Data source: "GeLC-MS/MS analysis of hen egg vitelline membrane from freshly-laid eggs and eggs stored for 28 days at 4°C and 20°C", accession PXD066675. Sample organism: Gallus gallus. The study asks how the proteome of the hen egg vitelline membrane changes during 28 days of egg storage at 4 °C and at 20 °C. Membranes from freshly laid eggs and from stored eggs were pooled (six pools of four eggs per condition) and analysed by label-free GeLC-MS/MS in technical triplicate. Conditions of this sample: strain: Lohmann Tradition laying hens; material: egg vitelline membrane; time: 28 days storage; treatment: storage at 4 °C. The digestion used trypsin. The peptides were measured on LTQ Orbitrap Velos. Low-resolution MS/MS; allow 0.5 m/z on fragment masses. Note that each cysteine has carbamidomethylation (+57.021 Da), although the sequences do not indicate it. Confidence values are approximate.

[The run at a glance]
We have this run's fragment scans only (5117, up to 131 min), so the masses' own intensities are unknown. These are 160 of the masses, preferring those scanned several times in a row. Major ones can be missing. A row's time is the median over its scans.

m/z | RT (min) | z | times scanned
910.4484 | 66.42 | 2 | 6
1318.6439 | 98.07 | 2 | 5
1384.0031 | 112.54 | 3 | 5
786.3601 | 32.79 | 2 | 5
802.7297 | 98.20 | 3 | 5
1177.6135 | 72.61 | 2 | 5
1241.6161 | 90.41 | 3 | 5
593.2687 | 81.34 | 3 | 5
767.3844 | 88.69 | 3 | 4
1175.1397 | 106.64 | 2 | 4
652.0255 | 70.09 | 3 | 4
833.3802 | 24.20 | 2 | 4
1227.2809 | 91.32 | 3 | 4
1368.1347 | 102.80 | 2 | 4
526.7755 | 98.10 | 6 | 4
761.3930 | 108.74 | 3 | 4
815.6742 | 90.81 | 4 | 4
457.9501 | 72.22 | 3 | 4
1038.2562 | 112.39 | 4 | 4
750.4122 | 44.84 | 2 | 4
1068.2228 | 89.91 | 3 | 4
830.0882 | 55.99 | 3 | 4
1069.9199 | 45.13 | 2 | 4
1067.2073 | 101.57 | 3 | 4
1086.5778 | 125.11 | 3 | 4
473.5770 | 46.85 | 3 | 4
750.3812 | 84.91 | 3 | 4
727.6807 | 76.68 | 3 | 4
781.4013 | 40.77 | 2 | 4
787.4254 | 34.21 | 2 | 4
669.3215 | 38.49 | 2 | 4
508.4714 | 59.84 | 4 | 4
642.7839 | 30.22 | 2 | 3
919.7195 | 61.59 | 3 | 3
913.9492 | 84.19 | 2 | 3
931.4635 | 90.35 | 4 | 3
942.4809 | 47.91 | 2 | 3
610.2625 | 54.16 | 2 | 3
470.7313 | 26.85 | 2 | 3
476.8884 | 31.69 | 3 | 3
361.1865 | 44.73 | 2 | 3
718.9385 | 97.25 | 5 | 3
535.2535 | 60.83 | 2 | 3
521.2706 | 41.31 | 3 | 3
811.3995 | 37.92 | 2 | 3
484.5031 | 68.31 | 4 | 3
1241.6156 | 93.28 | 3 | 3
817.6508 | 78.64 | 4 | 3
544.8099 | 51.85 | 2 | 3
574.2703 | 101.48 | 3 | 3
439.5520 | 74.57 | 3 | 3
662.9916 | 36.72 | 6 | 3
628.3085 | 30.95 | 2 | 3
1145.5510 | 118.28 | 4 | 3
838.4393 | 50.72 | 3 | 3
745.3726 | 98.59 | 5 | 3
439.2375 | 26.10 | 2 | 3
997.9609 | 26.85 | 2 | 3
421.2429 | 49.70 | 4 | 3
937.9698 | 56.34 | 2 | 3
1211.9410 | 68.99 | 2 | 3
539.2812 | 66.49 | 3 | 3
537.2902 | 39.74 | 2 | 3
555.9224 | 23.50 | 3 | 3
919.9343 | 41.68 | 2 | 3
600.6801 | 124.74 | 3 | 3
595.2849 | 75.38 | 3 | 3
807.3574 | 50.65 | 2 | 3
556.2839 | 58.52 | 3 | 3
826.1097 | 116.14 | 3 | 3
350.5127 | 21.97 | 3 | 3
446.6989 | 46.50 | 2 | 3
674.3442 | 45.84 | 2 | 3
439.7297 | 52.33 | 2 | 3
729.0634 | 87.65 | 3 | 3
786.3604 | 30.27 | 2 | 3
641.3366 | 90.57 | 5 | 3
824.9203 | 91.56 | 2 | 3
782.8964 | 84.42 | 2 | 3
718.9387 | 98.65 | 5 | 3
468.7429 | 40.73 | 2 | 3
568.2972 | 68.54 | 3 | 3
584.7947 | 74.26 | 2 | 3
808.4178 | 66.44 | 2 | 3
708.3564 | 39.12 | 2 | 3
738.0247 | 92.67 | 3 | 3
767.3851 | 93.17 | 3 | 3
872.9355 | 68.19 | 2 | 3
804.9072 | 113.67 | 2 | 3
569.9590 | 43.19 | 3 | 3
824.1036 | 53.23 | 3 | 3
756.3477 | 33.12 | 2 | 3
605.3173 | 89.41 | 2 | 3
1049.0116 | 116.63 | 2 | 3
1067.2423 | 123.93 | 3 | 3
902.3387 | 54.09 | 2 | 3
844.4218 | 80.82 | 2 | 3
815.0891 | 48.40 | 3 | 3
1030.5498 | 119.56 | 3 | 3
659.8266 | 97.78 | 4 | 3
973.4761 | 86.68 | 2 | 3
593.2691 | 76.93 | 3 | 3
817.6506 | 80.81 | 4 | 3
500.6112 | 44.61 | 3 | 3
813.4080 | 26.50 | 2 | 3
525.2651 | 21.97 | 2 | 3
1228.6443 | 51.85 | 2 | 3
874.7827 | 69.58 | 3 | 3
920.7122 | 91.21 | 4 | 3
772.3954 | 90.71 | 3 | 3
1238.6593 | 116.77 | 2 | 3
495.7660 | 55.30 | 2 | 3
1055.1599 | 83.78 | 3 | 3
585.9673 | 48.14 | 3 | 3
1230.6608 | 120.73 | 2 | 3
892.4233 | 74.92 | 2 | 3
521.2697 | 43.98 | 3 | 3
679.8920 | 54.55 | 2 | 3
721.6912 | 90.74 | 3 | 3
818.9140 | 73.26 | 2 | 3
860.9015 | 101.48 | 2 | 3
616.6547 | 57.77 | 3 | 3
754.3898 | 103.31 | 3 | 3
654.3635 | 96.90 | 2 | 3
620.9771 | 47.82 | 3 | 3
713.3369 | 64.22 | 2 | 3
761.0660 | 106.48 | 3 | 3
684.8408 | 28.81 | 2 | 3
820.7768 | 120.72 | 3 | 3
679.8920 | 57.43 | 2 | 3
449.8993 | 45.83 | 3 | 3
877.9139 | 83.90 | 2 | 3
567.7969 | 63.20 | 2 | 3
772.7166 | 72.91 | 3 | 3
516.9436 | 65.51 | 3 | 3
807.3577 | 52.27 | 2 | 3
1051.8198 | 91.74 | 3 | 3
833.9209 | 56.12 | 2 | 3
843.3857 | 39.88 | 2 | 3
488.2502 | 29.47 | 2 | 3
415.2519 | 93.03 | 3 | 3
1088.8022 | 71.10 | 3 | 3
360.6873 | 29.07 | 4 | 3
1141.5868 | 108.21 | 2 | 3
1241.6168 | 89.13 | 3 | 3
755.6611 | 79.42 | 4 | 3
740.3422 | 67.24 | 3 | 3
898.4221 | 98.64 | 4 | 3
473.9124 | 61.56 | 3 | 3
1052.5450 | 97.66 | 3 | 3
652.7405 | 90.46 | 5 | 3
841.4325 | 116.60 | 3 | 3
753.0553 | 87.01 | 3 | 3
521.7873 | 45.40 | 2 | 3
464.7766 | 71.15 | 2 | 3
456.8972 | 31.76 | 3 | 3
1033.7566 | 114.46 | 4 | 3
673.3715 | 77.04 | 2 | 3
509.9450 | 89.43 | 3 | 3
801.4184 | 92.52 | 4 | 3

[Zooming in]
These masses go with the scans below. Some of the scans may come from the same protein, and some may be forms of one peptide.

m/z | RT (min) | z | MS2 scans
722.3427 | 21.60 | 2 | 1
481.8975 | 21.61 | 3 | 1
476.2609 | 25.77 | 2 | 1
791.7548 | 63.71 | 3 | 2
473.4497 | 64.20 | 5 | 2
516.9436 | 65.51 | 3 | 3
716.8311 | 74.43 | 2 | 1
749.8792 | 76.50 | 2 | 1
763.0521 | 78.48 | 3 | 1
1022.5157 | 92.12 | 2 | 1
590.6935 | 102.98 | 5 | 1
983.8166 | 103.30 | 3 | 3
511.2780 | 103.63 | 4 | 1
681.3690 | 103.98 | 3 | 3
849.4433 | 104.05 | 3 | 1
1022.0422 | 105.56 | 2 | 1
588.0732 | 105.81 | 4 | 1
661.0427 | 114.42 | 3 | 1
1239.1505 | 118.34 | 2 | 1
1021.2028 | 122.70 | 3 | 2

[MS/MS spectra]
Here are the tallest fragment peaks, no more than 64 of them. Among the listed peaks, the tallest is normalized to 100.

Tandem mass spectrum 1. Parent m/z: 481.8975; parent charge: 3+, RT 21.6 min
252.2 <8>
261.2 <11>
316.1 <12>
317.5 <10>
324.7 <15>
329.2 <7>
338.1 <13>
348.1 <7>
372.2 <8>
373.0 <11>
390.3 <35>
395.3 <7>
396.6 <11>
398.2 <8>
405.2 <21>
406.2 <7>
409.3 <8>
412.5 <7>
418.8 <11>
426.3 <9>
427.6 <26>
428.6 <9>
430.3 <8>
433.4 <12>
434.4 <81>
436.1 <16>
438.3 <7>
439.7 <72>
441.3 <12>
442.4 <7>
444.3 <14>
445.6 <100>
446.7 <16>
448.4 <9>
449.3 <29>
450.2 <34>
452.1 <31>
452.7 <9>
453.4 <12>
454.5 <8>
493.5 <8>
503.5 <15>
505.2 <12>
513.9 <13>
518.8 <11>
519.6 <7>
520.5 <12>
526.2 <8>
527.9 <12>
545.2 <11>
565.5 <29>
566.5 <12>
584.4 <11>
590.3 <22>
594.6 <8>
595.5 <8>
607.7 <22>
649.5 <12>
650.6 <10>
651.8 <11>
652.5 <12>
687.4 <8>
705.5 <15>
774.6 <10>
Top hit: KYISCSDSLENK
Posterior probability: 99%
Protein: Mucin-6 (MUC6, F1NBL0)
What each peak is: 261.2 y2, 390.3 y3, 503.5 y4, 520.5 y9(2+), 527.9 b9(2+), 590.3 y5, 649.5 b11(2+) or y11-18(2+), 652.5 b5, 705.5 y6

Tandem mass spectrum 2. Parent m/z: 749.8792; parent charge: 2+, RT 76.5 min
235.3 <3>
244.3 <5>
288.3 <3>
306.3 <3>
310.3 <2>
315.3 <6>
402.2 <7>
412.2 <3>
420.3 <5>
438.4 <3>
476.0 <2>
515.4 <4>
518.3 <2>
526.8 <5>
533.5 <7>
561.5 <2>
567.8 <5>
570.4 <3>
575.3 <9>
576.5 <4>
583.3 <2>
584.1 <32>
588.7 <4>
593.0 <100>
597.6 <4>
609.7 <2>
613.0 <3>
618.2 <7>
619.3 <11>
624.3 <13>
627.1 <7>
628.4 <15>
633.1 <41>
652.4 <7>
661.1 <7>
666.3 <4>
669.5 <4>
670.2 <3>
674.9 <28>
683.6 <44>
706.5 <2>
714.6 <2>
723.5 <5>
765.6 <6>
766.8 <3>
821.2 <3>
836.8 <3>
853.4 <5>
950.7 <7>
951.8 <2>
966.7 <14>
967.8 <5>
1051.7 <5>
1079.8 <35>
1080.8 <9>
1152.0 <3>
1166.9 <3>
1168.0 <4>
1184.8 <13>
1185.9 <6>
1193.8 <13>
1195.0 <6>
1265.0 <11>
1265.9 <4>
Top hit: GWAPPDKTIINATD
Posterior probability: 99%
Protein: Metalloproteinase inhibitor 3 (TIMP3, P26652)
What each peak is: 235.3 y2, 244.3 b2, 288.3 y3-18, 306.3 y3, 315.3 b3, 412.2 b4, 420.3 y4, 438.4 y8(2+), 515.4 y5-18, 533.5 y5, 584.1 y11-18(2+), 593.0 y11(2+), 624.3 b6 or b12-18(2+), 628.4 y12(2+) or y6-18, 633.1 b12(2+), 683.6 b13(2+), 966.7 b9, 967.8 b9 13C, 1079.8 b10, 1080.8 b10 13C, 1184.8 y11, 1185.9 y11 13C, 1193.8 b11, 1195.0 b11 13C, 1265.0 b12, 1265.9 b12 13C

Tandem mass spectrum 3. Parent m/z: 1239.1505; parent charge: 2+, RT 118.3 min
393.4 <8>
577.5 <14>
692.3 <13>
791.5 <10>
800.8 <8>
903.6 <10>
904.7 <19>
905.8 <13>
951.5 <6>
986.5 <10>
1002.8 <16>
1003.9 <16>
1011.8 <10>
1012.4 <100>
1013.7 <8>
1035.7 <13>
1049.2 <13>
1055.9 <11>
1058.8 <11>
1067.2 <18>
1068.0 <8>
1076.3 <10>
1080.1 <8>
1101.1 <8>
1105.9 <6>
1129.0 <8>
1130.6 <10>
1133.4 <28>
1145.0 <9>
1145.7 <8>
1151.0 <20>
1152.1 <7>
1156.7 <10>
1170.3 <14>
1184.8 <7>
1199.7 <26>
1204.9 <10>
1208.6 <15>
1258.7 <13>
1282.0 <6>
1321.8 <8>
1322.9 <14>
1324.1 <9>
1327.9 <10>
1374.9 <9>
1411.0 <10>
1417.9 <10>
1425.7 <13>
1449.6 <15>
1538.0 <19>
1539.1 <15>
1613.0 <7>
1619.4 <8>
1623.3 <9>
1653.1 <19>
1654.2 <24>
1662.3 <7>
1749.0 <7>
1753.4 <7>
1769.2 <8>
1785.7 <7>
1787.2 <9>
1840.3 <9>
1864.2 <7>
Top hit: NVLQPSSVDSQTAM[Oxidation]VLVNANVFK
Posterior probability: 55%
Next best: DVLQPSSVDSQTAM[Oxidation]VLVNAIVFK [30%]
What each peak is, taking the likeliest candidate: 393.4 y3, 791.5 y7, 904.7 y8, 905.8 y8 13C, 1012.4 y19(2+), 1067.2 y20-18(2+), 1076.3 y20(2+), 1151.0 y10, 1152.1 y10 13C, 1204.9 y11-17, 1322.9 y12, 1324.1 y12 13C, 1327.9 b13, 1538.0 y14, 1539.1 y14 13C, 1653.1 y15, 1654.2 y15 13C, 1769.2 b17-17

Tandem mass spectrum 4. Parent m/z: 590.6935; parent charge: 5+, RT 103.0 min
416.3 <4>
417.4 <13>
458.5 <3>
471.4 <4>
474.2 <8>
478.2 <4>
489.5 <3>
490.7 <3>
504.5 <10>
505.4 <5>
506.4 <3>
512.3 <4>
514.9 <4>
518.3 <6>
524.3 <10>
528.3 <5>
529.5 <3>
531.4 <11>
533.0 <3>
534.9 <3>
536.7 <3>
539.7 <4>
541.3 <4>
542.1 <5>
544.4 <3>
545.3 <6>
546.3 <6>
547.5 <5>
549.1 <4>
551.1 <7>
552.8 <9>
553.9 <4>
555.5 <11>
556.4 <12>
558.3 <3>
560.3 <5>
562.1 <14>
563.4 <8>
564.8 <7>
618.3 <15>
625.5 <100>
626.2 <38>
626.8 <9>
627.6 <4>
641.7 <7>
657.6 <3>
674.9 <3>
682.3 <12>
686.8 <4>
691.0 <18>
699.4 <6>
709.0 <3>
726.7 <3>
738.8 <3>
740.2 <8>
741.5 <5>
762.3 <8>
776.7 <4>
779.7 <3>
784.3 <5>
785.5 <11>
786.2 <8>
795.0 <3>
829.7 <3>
Top hit: ATPCYYGNTATVQCLPEGHFVLVVPR
Posterior probability: 80%
Protein: Zona pellucida glycoprotein 1 (ZP1, A0A8V0Z7G6), if the peptide is right
What each peak is: 625.5 y11(2+), 682.3 y6 or y12(2+)

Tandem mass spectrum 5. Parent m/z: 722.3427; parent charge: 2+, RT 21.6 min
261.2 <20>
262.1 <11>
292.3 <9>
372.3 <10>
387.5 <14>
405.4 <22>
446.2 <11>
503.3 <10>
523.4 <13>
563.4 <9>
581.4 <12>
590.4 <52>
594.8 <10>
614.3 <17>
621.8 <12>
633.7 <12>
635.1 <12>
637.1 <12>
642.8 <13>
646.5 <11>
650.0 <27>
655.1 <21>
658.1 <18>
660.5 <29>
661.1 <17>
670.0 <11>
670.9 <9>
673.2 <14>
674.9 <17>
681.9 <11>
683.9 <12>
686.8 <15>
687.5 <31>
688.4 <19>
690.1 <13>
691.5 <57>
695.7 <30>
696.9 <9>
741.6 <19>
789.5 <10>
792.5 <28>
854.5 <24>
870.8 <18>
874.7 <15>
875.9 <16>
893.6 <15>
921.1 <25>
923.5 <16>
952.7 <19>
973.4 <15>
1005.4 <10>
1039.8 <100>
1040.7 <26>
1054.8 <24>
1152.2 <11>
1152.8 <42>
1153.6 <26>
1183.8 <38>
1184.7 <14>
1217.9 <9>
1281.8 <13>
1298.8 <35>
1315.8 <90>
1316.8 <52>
The same neutral mass as scan 1, at another charge and at about the same time. Shared peaks include scan 1's y2, y4 and y5.
Top hit: KYISCSDSLENK
Posterior probability: 99%
Protein: Mucin-6 (MUC6, F1NBL0)
What each peak is: 261.2 y2, 292.3 b2, 372.3 y3-18, 387.5 b3-18, 405.4 b3, 503.3 y4, 590.4 y5, 792.5 y7, 854.5 b7, 952.7 y8, 1039.8 y9, 1040.7 y9 13C, 1054.8 b9, 1152.8 y10, 1153.6 y10 13C, 1183.8 b10, 1184.7 b10 13C, 1298.8 y11-17, 1315.8 y11, 1316.8 y11 13C

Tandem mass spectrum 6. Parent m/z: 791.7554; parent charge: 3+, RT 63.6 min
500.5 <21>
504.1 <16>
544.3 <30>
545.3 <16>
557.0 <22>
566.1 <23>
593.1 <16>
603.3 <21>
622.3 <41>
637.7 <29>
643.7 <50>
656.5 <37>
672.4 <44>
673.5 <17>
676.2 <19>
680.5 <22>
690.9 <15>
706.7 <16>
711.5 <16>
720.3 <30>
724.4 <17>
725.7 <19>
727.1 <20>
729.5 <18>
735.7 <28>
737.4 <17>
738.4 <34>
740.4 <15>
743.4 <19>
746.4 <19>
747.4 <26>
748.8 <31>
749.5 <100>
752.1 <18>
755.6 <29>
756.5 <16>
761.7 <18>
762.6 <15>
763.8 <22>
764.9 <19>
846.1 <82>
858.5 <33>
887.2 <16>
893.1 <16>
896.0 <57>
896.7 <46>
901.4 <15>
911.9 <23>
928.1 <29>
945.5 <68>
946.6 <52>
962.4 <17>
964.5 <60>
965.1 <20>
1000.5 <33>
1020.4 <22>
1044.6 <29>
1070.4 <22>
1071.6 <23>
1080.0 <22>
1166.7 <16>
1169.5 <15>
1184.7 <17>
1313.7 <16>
Top hit: QSTEHTGYLLAQVSSVKQQIR
Posterior probability: 99%
Protein: Ovocalyxin-32 (Q90YI1)
What each peak is: 544.3 y4, 622.3 y11(2+), 643.7 y17(3+), 656.5 b12-18(2+), 672.4 y5, 673.5 y5 13C, 720.3 y19(3+), 735.7 y13(2+), 749.5 b14-18(2+) or y20(3+), 858.5 y7, 896.0 y16(2+), 945.5 y8, 946.6 y8 13C, 964.5 y17(2+), 1044.6 y9

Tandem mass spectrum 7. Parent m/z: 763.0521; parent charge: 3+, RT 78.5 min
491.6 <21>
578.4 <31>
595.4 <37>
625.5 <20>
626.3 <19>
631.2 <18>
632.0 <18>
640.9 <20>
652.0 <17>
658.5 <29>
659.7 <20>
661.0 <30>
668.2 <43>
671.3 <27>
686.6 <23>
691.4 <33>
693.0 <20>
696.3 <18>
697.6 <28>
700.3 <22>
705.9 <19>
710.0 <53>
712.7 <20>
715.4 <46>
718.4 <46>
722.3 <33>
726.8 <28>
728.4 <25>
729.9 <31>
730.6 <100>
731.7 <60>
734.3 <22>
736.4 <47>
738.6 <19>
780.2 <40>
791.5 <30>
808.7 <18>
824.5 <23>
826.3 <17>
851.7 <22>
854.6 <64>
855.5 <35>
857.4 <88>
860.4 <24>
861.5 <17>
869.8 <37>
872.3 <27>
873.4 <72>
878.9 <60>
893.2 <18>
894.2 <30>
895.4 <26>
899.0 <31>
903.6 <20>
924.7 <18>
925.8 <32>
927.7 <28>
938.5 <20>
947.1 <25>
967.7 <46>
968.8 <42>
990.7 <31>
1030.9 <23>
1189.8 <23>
Top hit: SGYSHSETSLSAIIYLSTKDK
Posterior probability: 90%
Protein: Mucin-6 (MUC6, F1NBL0)
What each peak is: 578.4 y5, 632.0 y17(3+), 652.0 b13-18(2+), 661.0 b13(2+) or y18(3+), 691.4 y6, 715.4 y19(3+), 854.6 y7, 878.9 y16(2+), 899.0 b17(2+), 947.1 y17(2+), 967.7 y8, 990.7 y18(2+)

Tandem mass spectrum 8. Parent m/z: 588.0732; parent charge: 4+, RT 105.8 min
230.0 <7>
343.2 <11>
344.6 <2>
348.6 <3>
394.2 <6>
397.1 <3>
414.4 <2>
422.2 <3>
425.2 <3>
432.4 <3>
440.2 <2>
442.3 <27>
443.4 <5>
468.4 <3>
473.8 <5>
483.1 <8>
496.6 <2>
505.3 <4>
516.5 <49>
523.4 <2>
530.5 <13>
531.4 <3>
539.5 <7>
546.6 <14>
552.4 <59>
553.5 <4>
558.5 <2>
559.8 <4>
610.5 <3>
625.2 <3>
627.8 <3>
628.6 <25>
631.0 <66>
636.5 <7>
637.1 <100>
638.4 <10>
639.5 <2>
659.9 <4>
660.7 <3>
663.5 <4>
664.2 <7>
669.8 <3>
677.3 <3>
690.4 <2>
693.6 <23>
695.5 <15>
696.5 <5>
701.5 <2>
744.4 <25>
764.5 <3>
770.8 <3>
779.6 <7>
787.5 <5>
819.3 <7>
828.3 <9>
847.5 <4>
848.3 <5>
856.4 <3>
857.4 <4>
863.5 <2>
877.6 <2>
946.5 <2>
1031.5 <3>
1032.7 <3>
Top hit: TQLVPVGPATLQLPFPSHYQR
Posterior probability: 99%
Protein: Zona pellucida glycoprotein 1 (ZP1, A0A8V0Z7G6)
What each peak is: 230.0 b2, 343.2 b3, 442.3 b4, 443.4 b4 13C, 516.5 y8(2+), 530.5 b11-18(2+), 546.6 y14-18(3+), 552.4 y14(3+), 631.0 y17-18(3+), 637.1 y10(2+), 638.4 b6, 639.5 b6 13C, 690.4 y5, 693.6 y11(2+), 695.5 b7, 696.5 b7 13C, 779.6 y13(2+), 787.5 y6, 828.3 y14(2+), 856.4 y15(2+), 863.5 b9, 1031.5 y8

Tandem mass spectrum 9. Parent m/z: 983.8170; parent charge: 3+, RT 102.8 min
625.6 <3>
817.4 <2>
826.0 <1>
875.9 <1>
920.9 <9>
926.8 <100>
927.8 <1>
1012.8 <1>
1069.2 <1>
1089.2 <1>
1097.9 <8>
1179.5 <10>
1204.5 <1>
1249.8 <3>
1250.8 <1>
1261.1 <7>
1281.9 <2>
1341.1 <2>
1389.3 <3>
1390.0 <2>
Top hit: ATPCYYGNTATVQCLPEGHFVLVVPR
Posterior probability: 90%
Protein: Zona pellucida glycoprotein 1 (ZP1, A0A8V0Z7G6)
What each peak is: 625.6 y11(2+), 920.9 y24-17(3+) or y24-18(3+), 1097.9 y20(2+), 1179.5 y21(2+), 1249.8 y11, 1250.8 y11 13C, 1261.1 y22(2+), 1389.3 y24(2+)

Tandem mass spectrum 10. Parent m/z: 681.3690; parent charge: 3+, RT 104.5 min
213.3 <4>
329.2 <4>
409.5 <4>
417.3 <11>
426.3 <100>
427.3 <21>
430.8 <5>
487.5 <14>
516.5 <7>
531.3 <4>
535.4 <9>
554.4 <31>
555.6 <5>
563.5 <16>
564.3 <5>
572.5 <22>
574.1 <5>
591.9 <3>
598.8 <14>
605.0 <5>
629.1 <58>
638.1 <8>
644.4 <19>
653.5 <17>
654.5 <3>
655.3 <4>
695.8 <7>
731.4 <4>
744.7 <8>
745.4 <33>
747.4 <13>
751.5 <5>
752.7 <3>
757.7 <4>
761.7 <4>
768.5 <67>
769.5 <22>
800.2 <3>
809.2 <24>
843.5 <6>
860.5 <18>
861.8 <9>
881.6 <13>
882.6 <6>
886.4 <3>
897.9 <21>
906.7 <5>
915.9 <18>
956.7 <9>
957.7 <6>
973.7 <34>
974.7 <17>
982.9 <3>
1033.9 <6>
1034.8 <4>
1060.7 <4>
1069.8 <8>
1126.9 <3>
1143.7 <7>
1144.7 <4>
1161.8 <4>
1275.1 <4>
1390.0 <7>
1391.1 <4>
Top hit: LVYENQLISTIDVQPGPR
Posterior probability: 99%
Protein: Zona pellucida glycoprotein 1 (ZP1, A0A8V0Z7G6)
What each peak is: 213.3 b2, 329.2 y3, 426.3 y4, 427.3 y4 13C, 487.5 b8(2+) or b4-18, 535.4 y10(2+), 554.4 y5, 555.6 y5 13C, 572.5 b10-18(2+), 591.9 y11(2+), 629.1 b11-18(2+), 638.1 b11(2+), 653.5 y6, 654.5 y6 13C, 745.4 b13(2+), 747.4 b6, 751.5 y7-17, 768.5 y7, 809.2 b14(2+), 843.5 b7-17, 860.5 b7, 881.6 y8, 882.6 y8 13C, 915.9 y16(2+), 973.7 b8, 974.7 b8 13C, 1060.7 b9, 1069.8 y10, 1143.7 b10-18, 1161.8 b10

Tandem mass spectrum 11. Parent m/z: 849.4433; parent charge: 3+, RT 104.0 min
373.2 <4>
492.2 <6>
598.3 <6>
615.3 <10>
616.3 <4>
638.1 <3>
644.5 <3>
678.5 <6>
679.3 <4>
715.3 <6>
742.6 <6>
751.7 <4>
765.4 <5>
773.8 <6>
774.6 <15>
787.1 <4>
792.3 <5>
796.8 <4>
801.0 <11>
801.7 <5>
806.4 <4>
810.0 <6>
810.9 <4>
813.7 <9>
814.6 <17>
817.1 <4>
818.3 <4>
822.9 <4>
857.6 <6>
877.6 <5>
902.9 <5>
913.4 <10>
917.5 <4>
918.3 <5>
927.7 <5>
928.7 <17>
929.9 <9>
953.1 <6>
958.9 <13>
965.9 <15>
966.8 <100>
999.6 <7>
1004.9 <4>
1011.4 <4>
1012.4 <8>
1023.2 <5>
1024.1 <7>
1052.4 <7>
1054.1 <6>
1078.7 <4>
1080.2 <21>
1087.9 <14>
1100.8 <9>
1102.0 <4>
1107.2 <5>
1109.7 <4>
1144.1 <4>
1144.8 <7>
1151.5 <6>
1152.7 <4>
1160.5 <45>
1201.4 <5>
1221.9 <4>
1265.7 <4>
Top hit: VIVESHFDPATSYTAADVQAALLK
Posterior probability: 90%
Protein: a variant or close relative of Agrin (AGRN, P31696)
What each peak is: 742.6 y7, 774.6 b14(2+), 801.0 b15-18(2+), 810.0 b15(2+), 857.6 y8, 927.7 b8, 928.7 y9, 999.6 y10, 1087.9 b21(2+), 1100.8 y11, 1102.0 y11 13C, 1265.7 b12-18

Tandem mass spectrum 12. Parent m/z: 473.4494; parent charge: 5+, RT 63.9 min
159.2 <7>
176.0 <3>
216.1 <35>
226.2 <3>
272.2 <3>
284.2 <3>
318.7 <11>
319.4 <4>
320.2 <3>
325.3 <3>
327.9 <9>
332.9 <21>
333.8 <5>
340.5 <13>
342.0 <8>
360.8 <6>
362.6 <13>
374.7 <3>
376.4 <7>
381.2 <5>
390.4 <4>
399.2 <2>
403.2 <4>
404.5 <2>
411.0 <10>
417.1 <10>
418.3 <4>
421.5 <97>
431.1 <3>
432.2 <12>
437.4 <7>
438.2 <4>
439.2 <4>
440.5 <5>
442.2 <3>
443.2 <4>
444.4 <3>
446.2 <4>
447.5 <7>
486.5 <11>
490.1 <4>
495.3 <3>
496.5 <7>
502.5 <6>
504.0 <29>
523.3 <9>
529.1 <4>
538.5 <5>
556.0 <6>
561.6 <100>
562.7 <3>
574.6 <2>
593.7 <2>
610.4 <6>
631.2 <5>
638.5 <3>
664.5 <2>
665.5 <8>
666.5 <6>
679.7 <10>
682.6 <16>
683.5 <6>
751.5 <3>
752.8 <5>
Top hit: ERLPWPQVPGVM[Oxidation]HPLNPSHR
Posterior probability: 80%
Next best: ERLPWPQVP[Oxidation]GVMHPLNPSHR [15%]
Protein: a variant or close relative of Ovocalyxin-32 (Q90YI1)
What each peak is, taking the likeliest candidate: 159.2 imm W, 362.6 y6(2+), 411.0 y7(2+), 486.5 y13(3+), 504.0 b8(2+), 561.6 y15(3+), 610.4 y5, 665.5 b5-17, 679.7 y12(2+), 682.6 b5, 683.5 b5 13C

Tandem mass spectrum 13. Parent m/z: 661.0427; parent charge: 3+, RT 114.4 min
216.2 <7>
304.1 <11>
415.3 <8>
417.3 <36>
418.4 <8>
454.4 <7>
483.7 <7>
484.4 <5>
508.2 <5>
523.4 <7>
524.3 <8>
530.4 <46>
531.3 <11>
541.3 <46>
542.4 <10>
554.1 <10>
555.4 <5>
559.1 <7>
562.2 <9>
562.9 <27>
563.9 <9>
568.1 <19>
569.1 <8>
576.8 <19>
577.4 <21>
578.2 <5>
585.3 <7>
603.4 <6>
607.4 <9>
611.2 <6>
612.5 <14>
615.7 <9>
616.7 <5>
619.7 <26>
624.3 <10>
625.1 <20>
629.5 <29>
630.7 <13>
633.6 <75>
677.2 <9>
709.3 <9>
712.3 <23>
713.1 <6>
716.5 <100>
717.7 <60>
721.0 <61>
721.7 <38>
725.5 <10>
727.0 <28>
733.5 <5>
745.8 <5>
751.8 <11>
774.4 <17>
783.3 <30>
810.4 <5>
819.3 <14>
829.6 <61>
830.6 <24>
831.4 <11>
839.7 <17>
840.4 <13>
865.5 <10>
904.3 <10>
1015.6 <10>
Top hit: SKEPVPLNTWISVLLER
Posterior probability: 99%
Protein: Agrin (AGRN, P31696)
What each peak is: 216.2 b2, 304.1 y2, 415.3 y7(2+), 417.3 y3, 418.4 y3 13C, 483.7 b9(2+), 523.4 b5-18, 524.3 b5-17, 530.4 y4, 531.3 y4 13C, 541.3 b5, 542.4 b5 13C, 559.1 y9(2+), 576.8 b10(2+), 612.5 y5-17, 629.5 y5, 633.6 b11(2+), 677.2 b12(2+), 716.5 y6, 717.7 y6 13C, 721.0 y12(2+), 733.5 b7-18, 783.3 b14(2+), 819.3 y14(2+), 829.6 y7, 830.6 y7 13C, 839.7 b15(2+), 865.5 b8, 904.3 b16(2+), 1015.6 y8

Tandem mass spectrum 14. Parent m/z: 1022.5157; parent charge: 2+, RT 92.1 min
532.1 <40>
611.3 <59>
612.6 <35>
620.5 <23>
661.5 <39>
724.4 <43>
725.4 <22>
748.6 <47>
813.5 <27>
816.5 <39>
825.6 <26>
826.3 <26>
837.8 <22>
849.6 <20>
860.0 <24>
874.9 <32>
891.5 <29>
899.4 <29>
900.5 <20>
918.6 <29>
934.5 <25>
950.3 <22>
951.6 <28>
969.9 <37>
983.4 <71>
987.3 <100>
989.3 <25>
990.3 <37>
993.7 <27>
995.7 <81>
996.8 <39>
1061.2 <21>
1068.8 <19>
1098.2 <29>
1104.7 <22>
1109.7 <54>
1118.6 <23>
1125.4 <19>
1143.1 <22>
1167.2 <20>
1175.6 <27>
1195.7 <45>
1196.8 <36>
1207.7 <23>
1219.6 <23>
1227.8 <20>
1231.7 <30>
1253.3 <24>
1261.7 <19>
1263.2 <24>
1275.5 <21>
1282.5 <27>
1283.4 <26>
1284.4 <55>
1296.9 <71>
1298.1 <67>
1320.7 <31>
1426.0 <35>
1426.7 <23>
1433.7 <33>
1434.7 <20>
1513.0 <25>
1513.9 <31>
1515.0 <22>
Relative to scan 7, this peptide measures about 243.12 Da lighter. Moved by the same mass, divided by the ion's charge: scan 7's y7 to 611.3 (y5 here), y8 to 724.4 (y6 here), y17(2+) to 825.6 (y15(2+) here).
Top hit: SGYSHSETSLSAIIYLSTK
Posterior probability: 99%
Protein: Mucin-6 (MUC6, F1NBL0)
What each peak is: 532.1 b5, 611.3 y5, 724.4 y6, 725.4 y6 13C, 748.6 b7, 825.6 y15(2+), 837.8 y7, 849.6 b8, 995.7 y9, 996.8 y9 13C, 1118.6 b11-18, 1195.7 y11, 1196.8 y11 13C, 1207.7 b12, 1296.9 y12, 1320.7 b13, 1426.0 y13, 1433.7 b14, 1434.7 b14 13C, 1513.0 y14

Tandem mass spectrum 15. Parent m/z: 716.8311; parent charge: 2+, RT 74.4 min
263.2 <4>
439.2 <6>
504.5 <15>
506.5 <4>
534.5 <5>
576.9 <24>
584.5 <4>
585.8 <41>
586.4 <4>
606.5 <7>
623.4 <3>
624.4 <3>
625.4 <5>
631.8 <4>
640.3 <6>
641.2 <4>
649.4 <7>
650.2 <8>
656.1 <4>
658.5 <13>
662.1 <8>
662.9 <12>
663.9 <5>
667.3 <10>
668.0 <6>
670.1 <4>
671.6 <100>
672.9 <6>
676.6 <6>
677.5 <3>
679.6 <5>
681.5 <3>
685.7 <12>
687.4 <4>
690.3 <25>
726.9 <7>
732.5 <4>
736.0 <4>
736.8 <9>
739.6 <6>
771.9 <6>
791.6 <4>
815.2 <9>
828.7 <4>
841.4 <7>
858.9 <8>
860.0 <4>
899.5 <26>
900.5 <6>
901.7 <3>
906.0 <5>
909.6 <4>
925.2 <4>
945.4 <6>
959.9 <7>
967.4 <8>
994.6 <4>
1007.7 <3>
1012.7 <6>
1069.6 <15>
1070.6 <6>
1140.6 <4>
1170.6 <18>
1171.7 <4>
Top hit: VYTGLCNWYEK
Posterior probability: 99%
Protein: Metalloproteinase inhibitor 3 (TIMP3, P26652)
What each peak is: 263.2 b2, 439.2 y3, 534.5 b5, 576.9 y9-18(2+), 585.8 y9(2+), 625.4 y4, 658.5 y10-18(2+), 667.3 y10(2+), 739.6 y5, 899.5 y6, 900.5 y6 13C, 1069.6 y8, 1070.6 y8 13C, 1140.6 b9-17, 1170.6 y9, 1171.7 y9 13C

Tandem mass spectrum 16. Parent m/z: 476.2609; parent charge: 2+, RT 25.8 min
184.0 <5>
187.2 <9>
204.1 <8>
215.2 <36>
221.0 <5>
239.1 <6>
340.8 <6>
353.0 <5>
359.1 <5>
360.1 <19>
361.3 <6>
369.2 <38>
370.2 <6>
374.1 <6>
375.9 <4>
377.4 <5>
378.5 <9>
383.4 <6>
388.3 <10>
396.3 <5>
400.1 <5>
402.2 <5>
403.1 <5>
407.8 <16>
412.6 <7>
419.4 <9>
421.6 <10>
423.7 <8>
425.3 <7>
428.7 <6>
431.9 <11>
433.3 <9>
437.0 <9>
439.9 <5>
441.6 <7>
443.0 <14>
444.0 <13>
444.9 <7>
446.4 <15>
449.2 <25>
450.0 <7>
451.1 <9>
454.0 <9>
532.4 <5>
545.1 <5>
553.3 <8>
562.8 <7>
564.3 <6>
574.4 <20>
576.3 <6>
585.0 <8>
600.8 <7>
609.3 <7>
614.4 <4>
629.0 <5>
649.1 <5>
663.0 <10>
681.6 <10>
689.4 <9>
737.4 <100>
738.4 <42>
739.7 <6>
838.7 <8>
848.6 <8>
Top hit: LTYVSPSGK
Posterior probability: 98%
Protein: Tenascin (TNC, P10039)
What each peak is: 187.2 a2 or y2-17, 204.1 y2, 215.2 b2, 369.2 y7(2+), 388.3 y4, 564.3 b5, 574.4 y6, 737.4 y7, 738.4 y7 13C

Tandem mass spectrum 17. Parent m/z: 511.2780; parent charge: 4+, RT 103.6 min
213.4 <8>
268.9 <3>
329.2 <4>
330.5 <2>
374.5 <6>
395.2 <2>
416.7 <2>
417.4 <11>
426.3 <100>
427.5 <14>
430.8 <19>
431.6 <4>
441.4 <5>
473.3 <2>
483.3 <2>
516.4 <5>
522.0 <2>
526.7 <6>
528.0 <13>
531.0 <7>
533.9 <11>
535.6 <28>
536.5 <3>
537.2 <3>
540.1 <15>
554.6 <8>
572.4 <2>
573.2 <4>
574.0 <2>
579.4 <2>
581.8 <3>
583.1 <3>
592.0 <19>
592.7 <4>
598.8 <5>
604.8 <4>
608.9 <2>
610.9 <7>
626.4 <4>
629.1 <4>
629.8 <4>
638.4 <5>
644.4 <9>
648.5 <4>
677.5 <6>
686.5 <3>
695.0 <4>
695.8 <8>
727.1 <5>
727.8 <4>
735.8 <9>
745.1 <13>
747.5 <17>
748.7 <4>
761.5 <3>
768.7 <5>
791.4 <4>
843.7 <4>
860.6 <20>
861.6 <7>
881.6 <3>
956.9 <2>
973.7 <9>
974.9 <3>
The same neutral mass as scan 10, at another charge. Recurring here: that scan's b13(2+), y3, y4, y5, y7, y8, y10(2+) and y11(2+).
Top hit: LVYENQLISTIDVQPGPR
Posterior probability: 99%
Protein: Zona pellucida glycoprotein 1 (ZP1, A0A8V0Z7G6)
What each peak is: 213.4 b2, 329.2 y3, 426.3 y4, 427.5 y4 13C, 535.6 y10(2+), 554.6 y5, 592.0 y11(2+), 648.5 y12(2+), 695.8 b12(2+), 745.1 b13(2+), 747.5 b6, 768.7 y7, 860.6 b7, 861.6 b7 13C, 881.6 y8, 973.7 b8, 974.9 b8 13C

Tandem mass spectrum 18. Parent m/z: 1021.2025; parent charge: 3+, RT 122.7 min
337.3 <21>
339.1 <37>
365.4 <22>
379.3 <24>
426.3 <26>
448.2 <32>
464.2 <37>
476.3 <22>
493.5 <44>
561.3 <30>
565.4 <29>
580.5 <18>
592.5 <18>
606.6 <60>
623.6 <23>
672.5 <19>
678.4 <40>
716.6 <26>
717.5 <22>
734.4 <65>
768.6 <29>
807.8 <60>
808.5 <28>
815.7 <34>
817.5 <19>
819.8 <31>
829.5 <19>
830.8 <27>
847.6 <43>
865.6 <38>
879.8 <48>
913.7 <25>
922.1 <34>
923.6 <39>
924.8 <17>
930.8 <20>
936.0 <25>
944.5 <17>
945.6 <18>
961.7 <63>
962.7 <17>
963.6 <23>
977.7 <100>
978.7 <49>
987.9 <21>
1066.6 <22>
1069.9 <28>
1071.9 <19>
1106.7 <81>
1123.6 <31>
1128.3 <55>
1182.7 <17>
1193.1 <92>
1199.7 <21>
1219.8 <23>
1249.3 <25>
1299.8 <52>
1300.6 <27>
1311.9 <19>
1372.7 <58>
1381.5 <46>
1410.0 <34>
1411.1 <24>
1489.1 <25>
Top hit: DVTDTTALITWSKPLAEIEGIELTYGPK
Posterior probability: 99%
Protein: Tenascin (TNC, P10039)
What each peak is: 464.2 y4, 565.4 y5, 678.4 y6, 807.8 y7, 815.7 y15(2+), 817.5 b8, 879.8 y16(2+), 922.1 b17(2+), 977.7 y9, 1066.6 y19(2+), 1071.9 b20(2+), 1106.7 y10, 1123.6 y20(2+), 1128.3 b21(2+), 1193.1 b22(2+), 1199.7 b11-18, 1219.8 y11, 1249.3 b23(2+), 1299.8 b24(2+), 1381.5 b25(2+), 1410.0 b26(2+)

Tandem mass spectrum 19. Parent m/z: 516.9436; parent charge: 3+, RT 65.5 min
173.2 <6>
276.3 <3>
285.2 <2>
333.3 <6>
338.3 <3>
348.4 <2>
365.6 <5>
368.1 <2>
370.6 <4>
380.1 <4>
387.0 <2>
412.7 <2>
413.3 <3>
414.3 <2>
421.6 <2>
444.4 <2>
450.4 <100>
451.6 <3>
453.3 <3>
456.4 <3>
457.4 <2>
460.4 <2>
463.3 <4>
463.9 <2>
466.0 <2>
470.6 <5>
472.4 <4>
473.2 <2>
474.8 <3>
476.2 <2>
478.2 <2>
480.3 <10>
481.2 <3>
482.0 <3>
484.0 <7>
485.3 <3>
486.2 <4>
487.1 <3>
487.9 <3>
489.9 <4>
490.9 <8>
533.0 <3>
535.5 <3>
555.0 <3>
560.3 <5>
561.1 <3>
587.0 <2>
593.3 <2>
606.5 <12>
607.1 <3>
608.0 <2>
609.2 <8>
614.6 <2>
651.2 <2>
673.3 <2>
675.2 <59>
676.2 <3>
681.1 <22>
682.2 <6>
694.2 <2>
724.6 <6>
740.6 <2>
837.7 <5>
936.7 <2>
Top hit: TVHFKVLDEFGTR
Posterior probability: 99%
Protein: Zona pellucida glycoprotein 1 (ZP1, A0A8V0Z7G6)
What each peak is: 276.3 y2, 333.3 y3, 338.3 b3, 450.4 y11(3+), 480.3 y4, 481.2 y4 13C, 485.3 b4, 606.5 y10(2+), 675.2 y11(2+), 837.7 y7, 936.7 y8

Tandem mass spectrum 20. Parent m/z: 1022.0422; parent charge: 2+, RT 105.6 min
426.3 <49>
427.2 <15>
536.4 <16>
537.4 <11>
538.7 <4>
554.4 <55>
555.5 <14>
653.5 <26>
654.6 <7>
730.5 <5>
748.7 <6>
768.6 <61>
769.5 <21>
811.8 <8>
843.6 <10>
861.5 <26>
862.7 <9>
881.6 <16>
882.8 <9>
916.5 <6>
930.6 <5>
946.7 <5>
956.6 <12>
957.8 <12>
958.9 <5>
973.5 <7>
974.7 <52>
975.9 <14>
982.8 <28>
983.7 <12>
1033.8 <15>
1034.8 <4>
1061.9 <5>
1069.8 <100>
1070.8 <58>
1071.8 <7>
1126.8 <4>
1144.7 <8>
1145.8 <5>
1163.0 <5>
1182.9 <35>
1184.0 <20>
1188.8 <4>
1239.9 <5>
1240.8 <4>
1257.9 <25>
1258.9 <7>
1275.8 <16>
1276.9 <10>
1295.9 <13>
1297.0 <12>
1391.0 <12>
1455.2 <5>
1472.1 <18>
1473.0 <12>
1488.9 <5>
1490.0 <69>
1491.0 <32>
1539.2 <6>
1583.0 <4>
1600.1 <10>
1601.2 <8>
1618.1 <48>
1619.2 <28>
Against scan 10, the neutral mass is about 0.98 Da heavier. Recurring here: that scan's y4, y5, y6, y7, y8 and y10.
Top hit: LVYEN[Deamidated]QLISTIDVQPGPR
Posterior probability: 70%
Next best: LVYENQ[Deamidated]LISTIDVQPGPR [25%]
Protein: Zona pellucida glycoprotein 1 (ZP1, A0A8V0Z7G6)
What each peak is, taking the likeliest candidate: 426.3 y4, 427.2 y4 13C, 536.4 y5-18, 554.4 y5, 555.5 y5 13C, 653.5 y6, 654.6 y6 13C, 730.5 b6-18, 748.7 b6, 768.6 y7, 769.5 y7 13C, 843.6 b7-18, 861.5 b7, 862.7 b7 13C, 881.6 y8, 946.7 a8, 956.6 b8-18 or y17-18(2+), 974.7 b8, 975.9 b8 13C, 982.8 y9, 983.7 y9 13C, 1033.8 a9, 1061.9 b9, 1069.8 y10, 1070.8 y10 13C, 1144.7 b10-18, 1182.9 y11, 1184.0 y11 13C, 1257.9 b11-18, 1275.8 b11, 1276.9 b11 13C, 1295.9 y12, 1297.0 y12 13C, 1391.0 b12, 1472.1 b13-18, 1490.0 b13, 1491.0 b13 13C, 1539.2 y14, 1600.1 b14-18, 1601.2 b14-18 13C, 1618.1 b14, 1619.2 b14 13C

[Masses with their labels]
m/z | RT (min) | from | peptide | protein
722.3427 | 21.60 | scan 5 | KYISCSDSLENK | MUC6
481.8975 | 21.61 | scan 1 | KYISCSDSLENK | MUC6
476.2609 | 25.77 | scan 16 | LTYVSPSGK | TNC
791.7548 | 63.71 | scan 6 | QSTEHTGYLLAQVSSVKQQIR | Ovocalyxin-32 (Q90YI1)
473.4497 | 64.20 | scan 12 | ERLPWPQVPGVM[Oxidation]HPLNPSHR (site uncertain) | a variant or close relative of Ovocalyxin-32 (Q90YI1)
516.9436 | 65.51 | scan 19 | TVHFKVLDEFGTR | ZP1
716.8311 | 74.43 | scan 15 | VYTGLCNWYEK | TIMP3
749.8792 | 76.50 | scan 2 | GWAPPDKTIINATD | TIMP3
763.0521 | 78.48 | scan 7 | SGYSHSETSLSAIIYLSTKDK | MUC6
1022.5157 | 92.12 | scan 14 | SGYSHSETSLSAIIYLSTK | MUC6
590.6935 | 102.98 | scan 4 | ATPCYYGNTATVQCLPEGHFVLVVPR (uncertain) | ZP1, if the peptide is right
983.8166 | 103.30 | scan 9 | ATPCYYGNTATVQCLPEGHFVLVVPR | ZP1
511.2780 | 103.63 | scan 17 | LVYENQLISTIDVQPGPR | ZP1
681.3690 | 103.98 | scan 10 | LVYENQLISTIDVQPGPR | ZP1
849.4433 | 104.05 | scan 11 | VIVESHFDPATSYTAADVQAALLK | a variant or close relative of AGRN
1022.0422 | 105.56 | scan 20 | LVYEN[Deamidated]QLISTIDVQPGPR (site uncertain) | ZP1
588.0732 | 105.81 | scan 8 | TQLVPVGPATLQLPFPSHYQR | ZP1
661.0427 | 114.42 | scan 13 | SKEPVPLNTWISVLLER | AGRN
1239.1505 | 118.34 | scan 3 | NVLQPSSVDSQTAM[Oxidation]VLVNANVFK (uncertain) | -
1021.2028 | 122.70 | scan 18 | DVTDTTALITWSKPLAEIEGIELTYGPK | TNC

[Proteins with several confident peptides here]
- Scans 1, 5, 7 and 14: 3 peptides of Mucin-6 (MUC6, F1NBL0). These scans cover residues 397-417 and 724-735 of its 1185 residues.
- Scans 2 and 15: 2 peptides of Metalloproteinase inhibitor 3 (TIMP3, P26652). These scans cover residues 114-124 and 198-211 of its 212 residues.
- Scans 6 and 12: 2 peptides of Ovocalyxin-32 (Q90YI1) or of its close relatives.
- Scans 8, 9, 10, 17, 19 and 20: 4 peptides of Zona pellucida glycoprotein 1 (ZP1, A0A8V0Z7G6). These scans cover residues 91-103, 679-704, 755-772 and 898-918 of its 1100 residues. Scan 4 may belong here too.
- Scans 11 and 13: 2 peptides of Agrin (AGRN, P31696) or of its close relatives.
- Scans 16 and 18: 2 peptides of Tenascin (TNC, P10039). These scans cover residues 784-811 and 988-996 of its 1808 residues.